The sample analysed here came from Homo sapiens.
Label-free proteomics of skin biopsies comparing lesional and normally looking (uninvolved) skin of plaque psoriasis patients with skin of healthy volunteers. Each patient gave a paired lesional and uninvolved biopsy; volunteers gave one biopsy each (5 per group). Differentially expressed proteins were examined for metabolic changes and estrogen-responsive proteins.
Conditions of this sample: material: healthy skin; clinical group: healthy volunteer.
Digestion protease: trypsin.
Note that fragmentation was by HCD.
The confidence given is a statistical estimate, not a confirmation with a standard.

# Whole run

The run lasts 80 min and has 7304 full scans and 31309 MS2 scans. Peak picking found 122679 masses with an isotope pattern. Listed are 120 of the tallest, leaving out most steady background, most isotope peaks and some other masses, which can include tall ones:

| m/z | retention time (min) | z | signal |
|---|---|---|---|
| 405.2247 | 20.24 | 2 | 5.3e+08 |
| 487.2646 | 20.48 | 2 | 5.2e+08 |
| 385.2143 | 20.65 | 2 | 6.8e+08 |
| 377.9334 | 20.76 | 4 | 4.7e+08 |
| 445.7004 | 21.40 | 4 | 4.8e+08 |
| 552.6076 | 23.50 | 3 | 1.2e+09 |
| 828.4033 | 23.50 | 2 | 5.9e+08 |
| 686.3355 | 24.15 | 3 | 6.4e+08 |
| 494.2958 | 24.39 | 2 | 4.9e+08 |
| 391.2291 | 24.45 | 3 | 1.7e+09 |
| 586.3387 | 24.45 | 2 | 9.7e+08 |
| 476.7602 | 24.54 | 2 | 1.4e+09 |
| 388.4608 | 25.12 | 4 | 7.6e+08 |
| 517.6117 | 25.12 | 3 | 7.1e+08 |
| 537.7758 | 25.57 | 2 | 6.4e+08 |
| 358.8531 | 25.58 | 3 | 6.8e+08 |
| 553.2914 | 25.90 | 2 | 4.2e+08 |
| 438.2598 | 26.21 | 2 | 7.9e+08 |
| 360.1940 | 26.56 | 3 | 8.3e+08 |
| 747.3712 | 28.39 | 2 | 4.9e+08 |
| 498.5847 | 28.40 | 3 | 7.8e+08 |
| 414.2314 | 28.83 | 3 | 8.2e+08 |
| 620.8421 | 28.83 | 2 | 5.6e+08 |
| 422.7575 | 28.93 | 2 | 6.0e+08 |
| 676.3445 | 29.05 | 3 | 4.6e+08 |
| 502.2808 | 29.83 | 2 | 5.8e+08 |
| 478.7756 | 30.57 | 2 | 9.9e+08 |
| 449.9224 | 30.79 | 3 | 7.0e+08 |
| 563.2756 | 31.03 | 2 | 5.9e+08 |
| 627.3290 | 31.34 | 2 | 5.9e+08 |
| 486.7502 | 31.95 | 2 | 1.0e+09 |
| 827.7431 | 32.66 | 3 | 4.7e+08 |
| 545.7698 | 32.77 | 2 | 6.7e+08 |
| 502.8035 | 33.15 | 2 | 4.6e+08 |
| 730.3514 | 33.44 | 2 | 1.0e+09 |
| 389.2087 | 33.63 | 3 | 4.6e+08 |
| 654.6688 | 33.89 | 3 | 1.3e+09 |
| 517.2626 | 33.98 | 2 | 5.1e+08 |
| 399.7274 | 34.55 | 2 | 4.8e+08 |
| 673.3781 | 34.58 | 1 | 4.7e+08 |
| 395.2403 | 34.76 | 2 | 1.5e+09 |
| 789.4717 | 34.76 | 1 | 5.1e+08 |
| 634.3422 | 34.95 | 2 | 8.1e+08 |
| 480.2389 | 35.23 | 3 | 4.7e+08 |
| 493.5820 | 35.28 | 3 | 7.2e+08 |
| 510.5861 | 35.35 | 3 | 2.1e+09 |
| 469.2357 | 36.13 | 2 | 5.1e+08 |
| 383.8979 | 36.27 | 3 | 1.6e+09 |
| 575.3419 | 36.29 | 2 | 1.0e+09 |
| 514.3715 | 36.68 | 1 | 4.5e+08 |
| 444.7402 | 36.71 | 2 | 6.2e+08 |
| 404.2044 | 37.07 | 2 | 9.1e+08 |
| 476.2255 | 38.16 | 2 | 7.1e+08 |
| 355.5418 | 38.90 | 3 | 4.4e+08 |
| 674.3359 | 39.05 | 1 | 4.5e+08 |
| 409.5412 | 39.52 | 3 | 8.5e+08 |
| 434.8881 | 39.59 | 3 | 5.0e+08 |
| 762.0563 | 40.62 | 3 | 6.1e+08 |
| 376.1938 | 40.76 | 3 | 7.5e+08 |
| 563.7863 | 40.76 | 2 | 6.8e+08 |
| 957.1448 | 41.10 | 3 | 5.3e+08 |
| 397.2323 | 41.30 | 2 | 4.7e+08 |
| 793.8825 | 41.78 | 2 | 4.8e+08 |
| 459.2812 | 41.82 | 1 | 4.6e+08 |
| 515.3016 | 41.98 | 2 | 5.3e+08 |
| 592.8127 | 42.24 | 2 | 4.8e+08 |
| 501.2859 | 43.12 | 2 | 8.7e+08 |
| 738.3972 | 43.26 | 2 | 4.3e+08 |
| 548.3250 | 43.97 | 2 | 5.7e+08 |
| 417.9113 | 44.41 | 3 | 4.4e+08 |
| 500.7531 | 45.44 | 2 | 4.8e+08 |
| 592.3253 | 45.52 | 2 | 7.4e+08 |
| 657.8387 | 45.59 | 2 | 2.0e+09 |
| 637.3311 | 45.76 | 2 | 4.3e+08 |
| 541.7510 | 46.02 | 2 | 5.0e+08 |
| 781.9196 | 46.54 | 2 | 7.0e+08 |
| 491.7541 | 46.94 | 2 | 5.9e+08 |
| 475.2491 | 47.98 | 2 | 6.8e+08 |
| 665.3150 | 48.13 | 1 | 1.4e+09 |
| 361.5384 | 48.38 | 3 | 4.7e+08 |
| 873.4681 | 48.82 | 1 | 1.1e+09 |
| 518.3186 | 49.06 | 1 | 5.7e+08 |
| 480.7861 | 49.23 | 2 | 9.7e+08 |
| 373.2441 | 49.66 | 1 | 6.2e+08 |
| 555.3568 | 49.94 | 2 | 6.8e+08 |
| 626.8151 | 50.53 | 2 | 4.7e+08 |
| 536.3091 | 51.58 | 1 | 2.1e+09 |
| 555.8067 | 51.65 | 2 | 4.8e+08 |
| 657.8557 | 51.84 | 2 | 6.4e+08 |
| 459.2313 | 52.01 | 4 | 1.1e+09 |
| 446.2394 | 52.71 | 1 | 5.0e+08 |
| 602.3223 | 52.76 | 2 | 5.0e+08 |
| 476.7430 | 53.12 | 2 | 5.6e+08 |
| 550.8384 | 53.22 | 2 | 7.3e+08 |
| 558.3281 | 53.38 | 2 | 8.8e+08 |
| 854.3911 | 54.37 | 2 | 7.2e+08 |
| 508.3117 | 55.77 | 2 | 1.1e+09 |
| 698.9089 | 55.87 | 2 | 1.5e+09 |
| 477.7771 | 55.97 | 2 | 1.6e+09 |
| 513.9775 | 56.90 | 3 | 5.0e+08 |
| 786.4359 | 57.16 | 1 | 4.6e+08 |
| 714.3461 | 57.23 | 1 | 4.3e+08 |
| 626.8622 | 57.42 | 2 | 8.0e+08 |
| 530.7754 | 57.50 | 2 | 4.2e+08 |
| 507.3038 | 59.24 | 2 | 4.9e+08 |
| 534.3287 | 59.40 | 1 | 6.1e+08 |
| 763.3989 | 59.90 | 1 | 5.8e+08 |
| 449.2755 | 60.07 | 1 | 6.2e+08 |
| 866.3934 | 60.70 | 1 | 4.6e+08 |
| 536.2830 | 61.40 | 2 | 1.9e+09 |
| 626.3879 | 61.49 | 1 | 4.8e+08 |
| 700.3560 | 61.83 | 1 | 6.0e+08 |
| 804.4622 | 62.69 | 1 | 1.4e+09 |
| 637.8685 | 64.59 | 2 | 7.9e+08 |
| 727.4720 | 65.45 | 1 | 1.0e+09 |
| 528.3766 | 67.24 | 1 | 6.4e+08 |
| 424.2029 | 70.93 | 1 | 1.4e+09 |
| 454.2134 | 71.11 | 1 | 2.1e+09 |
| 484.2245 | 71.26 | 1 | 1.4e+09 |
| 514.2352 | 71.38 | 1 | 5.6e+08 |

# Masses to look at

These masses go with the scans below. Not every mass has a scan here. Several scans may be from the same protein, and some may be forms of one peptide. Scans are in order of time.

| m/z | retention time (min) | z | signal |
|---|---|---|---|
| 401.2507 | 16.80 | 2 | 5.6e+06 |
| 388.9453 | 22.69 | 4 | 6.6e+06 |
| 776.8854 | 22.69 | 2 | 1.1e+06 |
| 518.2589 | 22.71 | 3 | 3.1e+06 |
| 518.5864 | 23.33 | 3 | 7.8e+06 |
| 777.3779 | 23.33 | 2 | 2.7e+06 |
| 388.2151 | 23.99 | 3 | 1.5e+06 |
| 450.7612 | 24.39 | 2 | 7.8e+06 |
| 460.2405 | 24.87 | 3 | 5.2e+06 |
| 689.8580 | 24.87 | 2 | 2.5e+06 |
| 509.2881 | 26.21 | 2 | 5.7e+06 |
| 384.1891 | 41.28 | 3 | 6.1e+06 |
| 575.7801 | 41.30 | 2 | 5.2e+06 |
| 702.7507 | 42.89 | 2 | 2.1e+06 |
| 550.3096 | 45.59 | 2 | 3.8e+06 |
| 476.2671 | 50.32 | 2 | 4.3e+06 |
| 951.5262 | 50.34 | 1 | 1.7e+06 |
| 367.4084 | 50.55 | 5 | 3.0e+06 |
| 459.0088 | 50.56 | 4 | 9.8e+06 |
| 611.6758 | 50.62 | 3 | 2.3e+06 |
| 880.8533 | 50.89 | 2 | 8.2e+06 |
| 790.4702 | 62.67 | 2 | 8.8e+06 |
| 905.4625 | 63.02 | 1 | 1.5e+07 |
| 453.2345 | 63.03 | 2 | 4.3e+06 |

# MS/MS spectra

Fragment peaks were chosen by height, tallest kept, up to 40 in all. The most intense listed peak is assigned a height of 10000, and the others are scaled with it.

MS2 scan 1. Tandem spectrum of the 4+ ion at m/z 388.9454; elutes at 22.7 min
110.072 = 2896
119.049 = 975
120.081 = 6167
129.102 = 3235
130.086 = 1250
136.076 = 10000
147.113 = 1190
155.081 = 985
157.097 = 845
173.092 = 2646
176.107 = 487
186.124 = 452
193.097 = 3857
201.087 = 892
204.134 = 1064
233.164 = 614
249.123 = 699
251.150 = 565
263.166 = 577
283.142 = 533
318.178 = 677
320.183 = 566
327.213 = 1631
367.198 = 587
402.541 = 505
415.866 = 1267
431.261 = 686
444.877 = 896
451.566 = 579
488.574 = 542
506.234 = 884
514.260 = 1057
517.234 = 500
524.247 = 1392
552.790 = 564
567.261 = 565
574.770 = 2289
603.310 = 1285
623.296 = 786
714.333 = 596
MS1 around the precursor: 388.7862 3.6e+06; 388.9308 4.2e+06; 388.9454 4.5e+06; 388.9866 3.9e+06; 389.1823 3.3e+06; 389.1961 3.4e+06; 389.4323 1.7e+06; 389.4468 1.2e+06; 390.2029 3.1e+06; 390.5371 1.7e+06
Suggested sequence: AEFTGRHDAHLNGK
Confidence in the match: 99%
Protein: Apolipoprotein B-100 (APOB, P04114)
Labelled peaks:
147.113	y1
204.134	y2
318.178	y3
431.261	y4
320.183	y6(2+)
552.790	y10(2+)
603.310	y11(2+)
402.541	y11(3+)
451.566	y12(3+)
201.087	b2
129.102	y1-H2O
130.086	y1-NH3
186.124	y2-H2O
173.092	a2
110.072	imm(H)
120.081	imm(F)

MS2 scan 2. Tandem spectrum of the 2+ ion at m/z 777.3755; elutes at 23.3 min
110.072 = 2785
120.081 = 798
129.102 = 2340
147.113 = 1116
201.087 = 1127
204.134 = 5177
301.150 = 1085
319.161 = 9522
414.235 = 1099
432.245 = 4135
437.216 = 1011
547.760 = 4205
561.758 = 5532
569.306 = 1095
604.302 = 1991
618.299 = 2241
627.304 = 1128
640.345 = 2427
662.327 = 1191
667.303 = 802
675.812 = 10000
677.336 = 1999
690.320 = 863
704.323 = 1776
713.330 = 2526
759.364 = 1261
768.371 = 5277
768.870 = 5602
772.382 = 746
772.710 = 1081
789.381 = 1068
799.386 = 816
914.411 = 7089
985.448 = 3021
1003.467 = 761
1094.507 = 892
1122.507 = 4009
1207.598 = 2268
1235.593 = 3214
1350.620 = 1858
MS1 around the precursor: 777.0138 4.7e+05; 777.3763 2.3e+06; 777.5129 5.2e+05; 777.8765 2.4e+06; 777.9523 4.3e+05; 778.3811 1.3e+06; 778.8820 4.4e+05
Relative to scan 1, this peptide measures about 0.98 Da heavier. The peaks in common include scan 1's b2, y1 and y2. Shifted by that mass: that scan's y3 to 319.161, y4 to 432.245.
Suggested sequence: AEFTGRHDAHLN[Deamidated]GK
Confidence in the match: 99%
Protein: Apolipoprotein B-100 (APOB, P04114)
Labelled peaks:
147.113	y1
204.134	y2
319.161	y3
432.245	y4
569.306	y5
640.345	y6
677.336	y12(2+)
201.087	b2
662.327	b6
799.386	b7
914.411	b8
985.448	b9
1122.507	b10
561.758	b10(2+)
1235.593	b11
618.299	b11(2+)
1350.620	b12
675.812	b12(2+)
704.323	b13(2+)
129.102	y1-H2O
301.150	y3-H2O
414.235	y4-H2O
667.303	b12-NH3(2+)
1094.507	a10
1207.598	a11
768.371	prec-H2O(2+)
768.870	prec-NH3(2+)
437.216	int(DAHL)
110.072	imm(H)
120.081	imm(F)

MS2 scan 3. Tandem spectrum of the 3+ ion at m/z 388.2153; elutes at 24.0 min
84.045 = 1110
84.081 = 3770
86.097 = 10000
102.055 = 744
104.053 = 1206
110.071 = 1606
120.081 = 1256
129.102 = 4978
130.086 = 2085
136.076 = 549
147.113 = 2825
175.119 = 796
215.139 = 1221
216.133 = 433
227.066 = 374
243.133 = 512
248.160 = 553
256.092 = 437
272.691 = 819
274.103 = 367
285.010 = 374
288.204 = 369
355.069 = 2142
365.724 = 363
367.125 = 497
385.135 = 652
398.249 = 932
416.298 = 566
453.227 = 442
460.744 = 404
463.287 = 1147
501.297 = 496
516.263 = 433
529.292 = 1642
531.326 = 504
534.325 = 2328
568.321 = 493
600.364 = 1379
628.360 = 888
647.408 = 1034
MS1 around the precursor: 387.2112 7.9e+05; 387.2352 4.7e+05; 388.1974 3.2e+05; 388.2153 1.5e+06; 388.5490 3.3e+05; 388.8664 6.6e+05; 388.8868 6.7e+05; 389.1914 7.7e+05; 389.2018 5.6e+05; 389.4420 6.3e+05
Suggested sequence: IEDGTLASKTK
Confidence in the match: 99%
Protein: Apolipoprotein B-100 (APOB, P04114)
Labelled peaks:
147.113	y1
248.160	y2
463.287	y4
534.325	y5
647.408	y6
243.133	b2
129.102	y1-H2O
130.086	y1-NH3
365.724	y7-H2O(2+)
215.139	a2
216.133	int(SK)
256.092	int(DGT-H2O)
274.103	int(DGT)
84.045	imm(E-H2O)
84.081	imm(K-NH3)
86.097	imm(L/I)
102.055	imm(E)

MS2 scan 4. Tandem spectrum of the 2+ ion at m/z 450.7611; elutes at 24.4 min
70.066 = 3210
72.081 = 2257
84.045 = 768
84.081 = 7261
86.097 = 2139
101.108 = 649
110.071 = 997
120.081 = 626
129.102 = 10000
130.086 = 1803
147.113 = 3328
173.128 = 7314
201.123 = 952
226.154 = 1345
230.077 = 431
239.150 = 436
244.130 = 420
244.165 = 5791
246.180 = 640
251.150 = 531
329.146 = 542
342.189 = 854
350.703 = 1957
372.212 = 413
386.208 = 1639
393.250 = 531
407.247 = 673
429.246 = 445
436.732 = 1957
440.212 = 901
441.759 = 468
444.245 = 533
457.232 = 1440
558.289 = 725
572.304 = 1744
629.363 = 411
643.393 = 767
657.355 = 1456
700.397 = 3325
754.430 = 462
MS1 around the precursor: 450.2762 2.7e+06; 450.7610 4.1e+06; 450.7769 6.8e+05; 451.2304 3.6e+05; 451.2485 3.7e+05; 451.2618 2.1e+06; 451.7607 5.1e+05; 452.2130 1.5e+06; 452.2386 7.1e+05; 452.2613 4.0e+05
Suggested sequence: SLKDNVPK
Confidence in the match: 99%
Protein: Apolipoprotein B-100 (APOB, P04114)
Labelled peaks:
147.113	y1
244.165	y2
572.304	y5
700.397	y6
350.703	y6(2+)
407.247	y7(2+)
201.123	b2
444.245	b4
558.289	b5
657.355	b6
129.102	y1-H2O
130.086	y1-NH3
226.154	y2-H2O
342.189	y6-NH3(2+)
173.128	a2
629.363	a6
441.759	prec-H2O(2+)
230.077	int(DN)
244.130	int(KD)
329.146	int(DNV)
70.066	imm(P)
72.081	imm(V)
84.081	imm(K-NH3)
86.097	imm(L/I)
101.108	imm(K)

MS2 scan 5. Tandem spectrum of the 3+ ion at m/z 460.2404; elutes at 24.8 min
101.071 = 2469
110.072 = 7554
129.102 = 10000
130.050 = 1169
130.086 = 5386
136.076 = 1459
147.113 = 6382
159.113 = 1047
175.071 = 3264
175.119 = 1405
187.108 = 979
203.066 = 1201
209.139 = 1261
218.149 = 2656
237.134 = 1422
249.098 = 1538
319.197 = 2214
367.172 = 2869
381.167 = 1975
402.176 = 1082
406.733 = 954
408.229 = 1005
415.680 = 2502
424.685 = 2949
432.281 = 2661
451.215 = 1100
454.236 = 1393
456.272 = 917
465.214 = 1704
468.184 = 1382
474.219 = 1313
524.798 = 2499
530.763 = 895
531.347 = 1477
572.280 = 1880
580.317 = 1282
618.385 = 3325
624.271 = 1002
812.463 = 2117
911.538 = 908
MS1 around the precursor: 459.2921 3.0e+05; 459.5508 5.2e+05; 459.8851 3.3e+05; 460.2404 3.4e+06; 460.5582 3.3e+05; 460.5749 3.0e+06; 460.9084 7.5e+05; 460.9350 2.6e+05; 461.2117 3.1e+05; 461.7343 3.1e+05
Suggested sequence: DSQHVGHSVLTAK
Confidence in the match: 99%
Protein: Apolipoprotein B-100 (APOB, P04114)
Labelled peaks:
147.113	y1
218.149	y2
319.197	y3
432.281	y4
531.347	y5
618.385	y6
812.463	y8
406.733	y8(2+)
911.538	y9
456.272	y9(2+)
524.798	y10(2+)
203.066	b2
468.184	b4
624.271	b6
381.167	b7(2+)
424.685	b8(2+)
474.219	b9(2+)
530.763	b10(2+)
129.102	y1-H2O
130.086	y1-NH3
580.317	y11-NH3(2+)
415.680	b8-H2O(2+)
465.214	b9-H2O(2+)
572.280	b11-H2O(2+)
175.071	a2
454.236	prec-H2O(3+)
159.113	int(SV-CO)
187.108	int(SV)
209.139	int(HV-CO)
237.134	int(HV)
101.071	imm(Q)
110.072	imm(H)

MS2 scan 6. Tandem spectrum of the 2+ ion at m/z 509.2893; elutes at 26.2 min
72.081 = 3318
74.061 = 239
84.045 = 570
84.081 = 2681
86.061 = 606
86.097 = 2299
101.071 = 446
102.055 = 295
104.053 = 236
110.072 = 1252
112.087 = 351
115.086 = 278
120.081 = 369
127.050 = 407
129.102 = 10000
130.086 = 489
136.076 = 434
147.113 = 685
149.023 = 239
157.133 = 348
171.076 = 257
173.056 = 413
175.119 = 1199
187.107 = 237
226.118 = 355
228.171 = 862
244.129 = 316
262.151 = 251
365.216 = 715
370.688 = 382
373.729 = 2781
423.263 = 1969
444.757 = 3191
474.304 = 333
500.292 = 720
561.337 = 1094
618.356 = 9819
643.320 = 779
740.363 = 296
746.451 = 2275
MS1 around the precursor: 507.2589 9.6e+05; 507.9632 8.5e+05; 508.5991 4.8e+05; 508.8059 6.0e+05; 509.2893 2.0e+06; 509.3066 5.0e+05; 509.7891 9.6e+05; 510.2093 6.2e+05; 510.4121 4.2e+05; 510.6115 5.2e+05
Suggested sequence: GDVKGSVLSR
Confidence in the match: 99%
Protein: Apolipoprotein B-100 (APOB, P04114)
Labelled peaks:
175.119	y1
262.151	y2
474.304	y4
561.337	y5
618.356	y6
746.451	y7
373.729	y7(2+)
423.263	y8(2+)
173.056	b2
365.216	y7-NH3(2+)
244.129	a3
187.107	int(SV)
228.171	int(VK)
72.081	imm(V)
84.081	imm(K-NH3)
86.097	imm(L/I)
112.087	imm(R-NH3)

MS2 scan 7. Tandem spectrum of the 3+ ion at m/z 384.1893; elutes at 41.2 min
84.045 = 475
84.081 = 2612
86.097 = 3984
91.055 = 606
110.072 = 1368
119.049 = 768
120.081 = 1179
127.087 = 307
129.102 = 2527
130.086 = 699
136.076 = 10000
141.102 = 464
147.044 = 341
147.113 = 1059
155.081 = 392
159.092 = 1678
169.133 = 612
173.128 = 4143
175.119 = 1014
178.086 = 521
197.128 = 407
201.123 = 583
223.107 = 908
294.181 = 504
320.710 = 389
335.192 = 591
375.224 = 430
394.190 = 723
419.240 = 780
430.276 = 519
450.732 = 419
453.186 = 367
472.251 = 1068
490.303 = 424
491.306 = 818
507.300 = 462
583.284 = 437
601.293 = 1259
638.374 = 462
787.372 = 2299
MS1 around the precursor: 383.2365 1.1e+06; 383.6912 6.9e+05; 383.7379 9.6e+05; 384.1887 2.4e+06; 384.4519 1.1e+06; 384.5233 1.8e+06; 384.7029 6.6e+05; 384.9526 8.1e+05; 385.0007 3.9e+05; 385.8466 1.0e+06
Suggested sequence: YSLWEHSTK
Confidence in the match: 99%
Protein: Apolipoprotein B-100 (APOB, P04114)
Labelled peaks:
147.113	y1
335.192	y3
472.251	y4
601.293	y5
787.372	y6
394.190	y6(2+)
450.732	y7(2+)
129.102	y1-H2O
130.086	y1-NH3
583.284	y5-H2O
223.107	a2
173.128	int(SL-CO)
201.123	int(SL)
453.186	int(WEH)
84.045	imm(E-H2O)
84.081	imm(K-NH3)
86.097	imm(L/I)
110.072	imm(H)
136.076	imm(Y)

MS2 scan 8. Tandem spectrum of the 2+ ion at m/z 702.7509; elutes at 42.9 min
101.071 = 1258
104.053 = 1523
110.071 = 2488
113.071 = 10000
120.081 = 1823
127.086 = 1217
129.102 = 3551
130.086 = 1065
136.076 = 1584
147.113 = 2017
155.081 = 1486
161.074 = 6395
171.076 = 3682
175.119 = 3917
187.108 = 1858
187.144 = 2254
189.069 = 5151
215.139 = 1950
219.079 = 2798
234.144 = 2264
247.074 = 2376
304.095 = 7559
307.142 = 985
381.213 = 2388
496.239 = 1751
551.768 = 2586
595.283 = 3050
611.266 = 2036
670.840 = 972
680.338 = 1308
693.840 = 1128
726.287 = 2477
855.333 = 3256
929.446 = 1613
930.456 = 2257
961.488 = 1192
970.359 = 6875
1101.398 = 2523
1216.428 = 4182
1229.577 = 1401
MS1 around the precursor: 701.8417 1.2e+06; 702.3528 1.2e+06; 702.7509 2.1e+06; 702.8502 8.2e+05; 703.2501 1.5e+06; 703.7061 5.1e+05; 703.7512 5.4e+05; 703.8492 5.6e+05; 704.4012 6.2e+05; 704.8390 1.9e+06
Suggested sequence: GMDMDEDDDFSK
Confidence in the match: 99%
Protein: Apolipoprotein B-100 (APOB, P04114)
Labelled peaks:
147.113	y1
234.144	y2
381.213	y3
496.239	y4
611.266	y5
726.287	y6
855.333	y7
970.359	y8
1101.398	y9
1216.428	y10
189.069	b2
304.095	b3
129.102	y1-H2O
130.086	y1-NH3
161.074	a2
219.079	int(MD-CO)
247.074	int(MD)
104.053	imm(M)
120.081	imm(F)

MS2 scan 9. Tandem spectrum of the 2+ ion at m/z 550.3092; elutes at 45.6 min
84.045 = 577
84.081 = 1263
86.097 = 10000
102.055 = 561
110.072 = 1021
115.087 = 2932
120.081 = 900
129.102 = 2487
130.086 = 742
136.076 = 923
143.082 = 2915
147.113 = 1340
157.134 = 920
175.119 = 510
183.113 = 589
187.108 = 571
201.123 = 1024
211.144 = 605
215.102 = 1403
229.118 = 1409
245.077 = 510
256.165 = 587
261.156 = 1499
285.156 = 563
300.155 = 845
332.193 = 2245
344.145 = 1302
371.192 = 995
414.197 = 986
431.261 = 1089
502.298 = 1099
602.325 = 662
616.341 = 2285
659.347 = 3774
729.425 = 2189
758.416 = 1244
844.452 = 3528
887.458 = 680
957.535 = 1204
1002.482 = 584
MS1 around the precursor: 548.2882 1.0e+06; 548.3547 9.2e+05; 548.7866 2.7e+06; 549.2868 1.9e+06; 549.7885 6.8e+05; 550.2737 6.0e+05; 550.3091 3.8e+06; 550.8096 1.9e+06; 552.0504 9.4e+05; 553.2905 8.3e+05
Suggested sequence: AALDLNAVANK
Confidence in the match: 99%
Protein: Apolipoprotein B-100 (APOB, P04114)
Labelled peaks:
147.113	y1
261.156	y2
332.193	y3
431.261	y4
502.298	y5
616.341	y6
729.425	y7
844.452	y8
957.535	y9
143.082	b2
256.165	b3
371.192	b4
129.102	y1-H2O
130.086	y1-NH3
115.087	a2
201.123	int(LD-CO)
229.118	int(LD)
285.156	int(NAV)
300.155	int(ALD)
414.197	int(DLNA)
84.081	imm(K-NH3)
86.097	imm(L/I)

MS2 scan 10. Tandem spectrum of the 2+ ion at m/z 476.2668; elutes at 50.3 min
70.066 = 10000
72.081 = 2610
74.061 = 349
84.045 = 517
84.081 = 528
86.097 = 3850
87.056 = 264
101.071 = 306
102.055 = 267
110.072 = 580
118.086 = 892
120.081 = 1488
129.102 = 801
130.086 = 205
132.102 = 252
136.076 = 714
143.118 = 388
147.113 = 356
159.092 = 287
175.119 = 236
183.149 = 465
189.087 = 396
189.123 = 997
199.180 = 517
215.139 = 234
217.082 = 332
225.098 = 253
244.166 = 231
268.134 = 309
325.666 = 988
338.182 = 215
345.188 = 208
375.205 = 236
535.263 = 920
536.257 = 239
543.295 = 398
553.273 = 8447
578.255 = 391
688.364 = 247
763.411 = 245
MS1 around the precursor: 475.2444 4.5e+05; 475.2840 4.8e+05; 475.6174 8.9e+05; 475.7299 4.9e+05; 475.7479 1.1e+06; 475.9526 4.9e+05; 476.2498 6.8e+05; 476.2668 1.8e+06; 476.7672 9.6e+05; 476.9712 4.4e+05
Suggested sequence: HSITNPLAV
Confidence in the match: 98%
Protein: Apolipoprotein B-100 (APOB, P04114)
Labelled peaks:
118.086	y1
189.123	y2
225.098	b2
338.182	b3
553.273	b5
325.666	b6(2+)
763.411	b7
535.263	b5-H2O
268.134	b5-H2O(2+)
215.139	int(IT)
70.066	imm(P)
72.081	imm(V)
74.061	imm(T)
86.097	imm(L/I)
87.056	imm(N)
110.072	imm(H)

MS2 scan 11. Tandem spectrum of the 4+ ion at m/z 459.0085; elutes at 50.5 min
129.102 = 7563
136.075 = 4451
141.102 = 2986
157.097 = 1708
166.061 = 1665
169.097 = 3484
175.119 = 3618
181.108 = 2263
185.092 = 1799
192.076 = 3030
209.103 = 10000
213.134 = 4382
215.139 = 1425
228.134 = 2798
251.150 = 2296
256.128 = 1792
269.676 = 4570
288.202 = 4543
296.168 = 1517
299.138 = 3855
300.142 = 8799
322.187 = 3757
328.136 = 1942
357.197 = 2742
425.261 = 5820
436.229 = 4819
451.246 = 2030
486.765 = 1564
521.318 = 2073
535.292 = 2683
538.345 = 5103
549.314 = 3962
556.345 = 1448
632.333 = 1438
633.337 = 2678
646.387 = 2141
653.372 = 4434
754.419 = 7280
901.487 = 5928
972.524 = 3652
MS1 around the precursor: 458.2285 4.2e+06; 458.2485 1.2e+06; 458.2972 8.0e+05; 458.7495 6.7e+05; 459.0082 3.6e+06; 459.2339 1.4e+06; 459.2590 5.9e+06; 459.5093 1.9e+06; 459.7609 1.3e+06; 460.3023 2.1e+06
Suggested sequence: AHLNIKSPAFTDLHLR
Confidence in the match: 99%
Protein: Apolipoprotein B-100 (APOB, P04114)
Labelled peaks:
175.119	y1
288.202	y2
425.261	y3
213.134	y3(2+)
538.345	y4
269.676	y4(2+)
653.372	y5
754.419	y6
901.487	y7
451.246	y7(2+)
972.524	y8
486.765	y8(2+)
535.292	y9(2+)
357.197	y9(3+)
209.103	b2
322.187	b3
436.229	b4
549.314	b5
521.318	y4-NH3
181.108	a2
141.102	int(PA-CO)
157.097	int(SP-CO)
169.097	int(PA)
185.092	int(SP)
228.134	int(LN)
251.150	int(HL)
256.128	int(SPA)

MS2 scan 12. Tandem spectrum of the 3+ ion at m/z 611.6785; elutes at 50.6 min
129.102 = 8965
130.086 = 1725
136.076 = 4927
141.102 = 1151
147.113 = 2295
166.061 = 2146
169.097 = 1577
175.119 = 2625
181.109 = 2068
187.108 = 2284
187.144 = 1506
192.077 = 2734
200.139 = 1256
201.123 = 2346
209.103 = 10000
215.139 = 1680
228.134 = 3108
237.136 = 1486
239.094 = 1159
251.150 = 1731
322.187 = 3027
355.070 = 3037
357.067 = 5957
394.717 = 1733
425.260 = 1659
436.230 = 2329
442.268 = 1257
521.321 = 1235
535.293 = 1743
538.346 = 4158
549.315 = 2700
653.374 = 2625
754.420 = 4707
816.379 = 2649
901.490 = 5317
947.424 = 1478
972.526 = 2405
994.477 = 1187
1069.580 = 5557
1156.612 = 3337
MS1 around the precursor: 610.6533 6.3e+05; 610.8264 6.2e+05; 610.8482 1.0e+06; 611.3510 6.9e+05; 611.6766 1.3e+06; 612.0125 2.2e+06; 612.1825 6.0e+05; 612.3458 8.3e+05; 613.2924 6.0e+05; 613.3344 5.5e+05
The same neutral mass as scan 11, at another charge and at about the same time. Shared peaks include scan 11's y1, y3, y4, y5, y6, y7, y8 and y9(2+).
Suggested sequence: AHLNIKSPAFTDLHLR
Confidence in the match: 99%
Protein: Apolipoprotein B-100 (APOB, P04114)
Labelled peaks:
175.119	y1
425.260	y3
538.346	y4
653.374	y5
754.420	y6
901.490	y7
972.526	y8
1069.580	y9
535.293	y9(2+)
1156.612	y10
209.103	b2
322.187	b3
436.230	b4
549.315	b5
521.321	y4-NH3
181.109	a2
141.102	int(PA-CO)
169.097	int(PA)
200.139	int(LN-CO)
228.134	int(LN)
251.150	int(HL)

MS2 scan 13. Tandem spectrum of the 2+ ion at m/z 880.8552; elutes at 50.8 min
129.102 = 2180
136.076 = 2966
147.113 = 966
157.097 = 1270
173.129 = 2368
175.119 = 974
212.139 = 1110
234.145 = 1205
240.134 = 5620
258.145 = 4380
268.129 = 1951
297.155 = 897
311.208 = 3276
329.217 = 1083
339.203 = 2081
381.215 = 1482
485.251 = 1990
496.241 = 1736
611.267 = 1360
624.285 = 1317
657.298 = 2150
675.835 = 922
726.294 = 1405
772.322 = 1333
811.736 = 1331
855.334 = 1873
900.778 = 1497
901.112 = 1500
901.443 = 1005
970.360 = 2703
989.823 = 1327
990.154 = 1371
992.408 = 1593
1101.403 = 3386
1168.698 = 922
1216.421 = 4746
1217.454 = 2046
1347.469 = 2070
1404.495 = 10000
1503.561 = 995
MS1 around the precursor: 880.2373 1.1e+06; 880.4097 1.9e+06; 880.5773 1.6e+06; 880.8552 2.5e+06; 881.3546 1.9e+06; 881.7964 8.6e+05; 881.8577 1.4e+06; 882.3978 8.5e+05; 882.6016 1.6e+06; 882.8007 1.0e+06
Relative to scan 8, this peptide measures about 356.21 Da heavier. Shared peaks include that scan's y3, y4, y5, y6, y7, y8, y9 and y10.
Suggested sequence: VGTVGMDMDEDDDFSK
Confidence in the match: 99%
Protein: Apolipoprotein B-100 (APOB, P04114)
Labelled peaks:
147.113	y1
234.145	y2
381.215	y3
496.241	y4
611.267	y5
726.294	y6
855.334	y7
970.360	y8
1101.403	y9
1216.421	y10
1347.469	y11
1404.495	y12
1503.561	y13
157.097	b2
258.145	b3
240.134	b3-H2O
339.203	b4-H2O
129.102	a2

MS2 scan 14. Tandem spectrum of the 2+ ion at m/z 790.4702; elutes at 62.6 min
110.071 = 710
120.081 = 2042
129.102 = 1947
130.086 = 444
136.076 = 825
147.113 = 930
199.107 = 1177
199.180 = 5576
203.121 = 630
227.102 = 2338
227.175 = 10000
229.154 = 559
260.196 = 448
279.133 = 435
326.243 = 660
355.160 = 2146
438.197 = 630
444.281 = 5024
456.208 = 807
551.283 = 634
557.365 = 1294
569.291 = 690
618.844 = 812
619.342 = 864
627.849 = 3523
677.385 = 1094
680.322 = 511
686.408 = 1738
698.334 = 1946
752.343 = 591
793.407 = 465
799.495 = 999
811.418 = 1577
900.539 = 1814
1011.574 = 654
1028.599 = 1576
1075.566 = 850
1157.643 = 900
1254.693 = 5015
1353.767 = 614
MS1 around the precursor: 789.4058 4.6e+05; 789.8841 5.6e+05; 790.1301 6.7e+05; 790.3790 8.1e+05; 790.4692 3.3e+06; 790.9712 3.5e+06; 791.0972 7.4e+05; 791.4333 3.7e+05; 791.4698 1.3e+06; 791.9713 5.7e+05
Suggested sequence: IIVPEQTIEIPSIK
Confidence in the match: 99%
Protein: Apolipoprotein B-100 (APOB, P04114)
Labelled peaks:
147.113	y1
260.196	y2
444.281	y4
557.365	y5
686.408	y6
799.495	y7
900.539	y8
1028.599	y9
1157.643	y10
1254.693	y11
627.849	y11(2+)
1353.767	y12
677.385	y12(2+)
227.175	b2
326.243	b3
129.102	y1-H2O
130.086	y1-NH3
1011.574	y9-NH3
618.844	y11-H2O(2+)
619.342	y11-NH3(2+)
199.180	a2
199.107	int(PE-CO)
227.102	int(PE)
355.160	int(PEQ)
456.208	int(PEQT)
569.291	int(PEQTI)
698.334	int(PEQTIE)

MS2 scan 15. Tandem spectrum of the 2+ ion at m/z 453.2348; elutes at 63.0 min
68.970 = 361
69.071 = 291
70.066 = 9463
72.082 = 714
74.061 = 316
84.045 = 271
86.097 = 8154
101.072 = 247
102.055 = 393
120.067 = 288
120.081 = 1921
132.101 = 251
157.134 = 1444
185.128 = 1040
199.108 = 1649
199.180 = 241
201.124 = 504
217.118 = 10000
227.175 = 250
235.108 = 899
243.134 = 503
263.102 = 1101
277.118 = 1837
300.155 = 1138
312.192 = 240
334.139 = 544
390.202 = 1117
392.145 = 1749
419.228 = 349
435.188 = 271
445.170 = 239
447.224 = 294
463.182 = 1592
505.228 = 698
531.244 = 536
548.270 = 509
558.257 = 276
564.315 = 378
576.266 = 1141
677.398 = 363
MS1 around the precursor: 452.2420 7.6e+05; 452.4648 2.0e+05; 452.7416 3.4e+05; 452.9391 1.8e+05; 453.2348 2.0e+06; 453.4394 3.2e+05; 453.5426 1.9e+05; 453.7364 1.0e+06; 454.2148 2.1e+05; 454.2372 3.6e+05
Suggested sequence: IADFELPT
Confidence in the match: 99%
Protein: Apolipoprotein B-100 (APOB, P04114)
Labelled peaks:
120.067	y1
217.118	y2
185.128	b2
300.155	b3
447.224	b4
576.266	b5
102.055	y1-H2O
199.108	y2-H2O
312.192	y3-H2O
558.257	b5-H2O
157.134	a2
419.228	a4
548.270	a5
235.108	int(DF-CO)
243.134	int(EL)
263.102	int(DF)
277.118	int(FE)
334.139	int(ADF)
390.202	int(FEL)
392.145	int(DFE)
463.182	int(ADFE)
505.228	int(DFEL)
70.066	imm(P)
74.061	imm(T)
84.045	imm(E-H2O)
86.097	imm(L/I)
120.081	imm(F)

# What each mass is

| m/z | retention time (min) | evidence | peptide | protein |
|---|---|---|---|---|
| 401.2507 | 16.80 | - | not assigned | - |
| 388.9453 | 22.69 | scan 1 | AEFTGRHDAHLNGK | APOB |
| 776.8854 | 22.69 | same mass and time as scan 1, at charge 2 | AEFTGRHDAHLNGK | APOB |
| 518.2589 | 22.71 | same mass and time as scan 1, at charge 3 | AEFTGRHDAHLNGK | APOB |
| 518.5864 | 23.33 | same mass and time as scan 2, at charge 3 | AEFTGRHDAHLN[Deamidated]GK | APOB |
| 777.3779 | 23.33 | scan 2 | AEFTGRHDAHLN[Deamidated]GK | APOB |
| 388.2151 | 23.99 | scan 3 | IEDGTLASKTK | APOB |
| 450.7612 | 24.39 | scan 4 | SLKDNVPK | APOB |
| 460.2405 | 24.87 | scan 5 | DSQHVGHSVLTAK | APOB |
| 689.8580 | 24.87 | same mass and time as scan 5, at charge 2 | DSQHVGHSVLTAK | APOB |
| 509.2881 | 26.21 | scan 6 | GDVKGSVLSR | APOB |
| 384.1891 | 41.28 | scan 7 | YSLWEHSTK | APOB |
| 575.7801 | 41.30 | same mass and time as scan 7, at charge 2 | YSLWEHSTK | APOB |
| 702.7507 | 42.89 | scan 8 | GMDMDEDDDFSK | APOB |
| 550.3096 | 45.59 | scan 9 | AALDLNAVANK | APOB |
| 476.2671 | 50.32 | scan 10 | HSITNPLAV | APOB |
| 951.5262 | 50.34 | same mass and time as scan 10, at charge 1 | HSITNPLAV | APOB |
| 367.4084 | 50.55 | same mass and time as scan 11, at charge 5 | AHLNIKSPAFTDLHLR | APOB |
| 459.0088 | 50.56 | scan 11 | AHLNIKSPAFTDLHLR | APOB |
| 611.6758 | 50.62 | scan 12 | AHLNIKSPAFTDLHLR | APOB |
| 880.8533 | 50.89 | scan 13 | VGTVGMDMDEDDDFSK | APOB |
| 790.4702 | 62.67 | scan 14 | IIVPEQTIEIPSIK | APOB |
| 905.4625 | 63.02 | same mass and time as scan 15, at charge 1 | IADFELPT | APOB |
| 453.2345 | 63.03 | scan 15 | IADFELPT | APOB |

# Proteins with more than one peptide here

- Scans 1, 2, 3, 4, 5, 6, 7, 8, 9, 10, 11, 12, 13, 14 and 15: 13 peptides of Apolipoprotein B-100 (APOB, P04114). These scans cover residues 2993-3005, 3015-3028, 3184-3192, 3498-3507, 3560-3568, 3836-3868, 3936-3946, 3974-3989, 4006-4021 and 4069-4076 of its 4563 residues.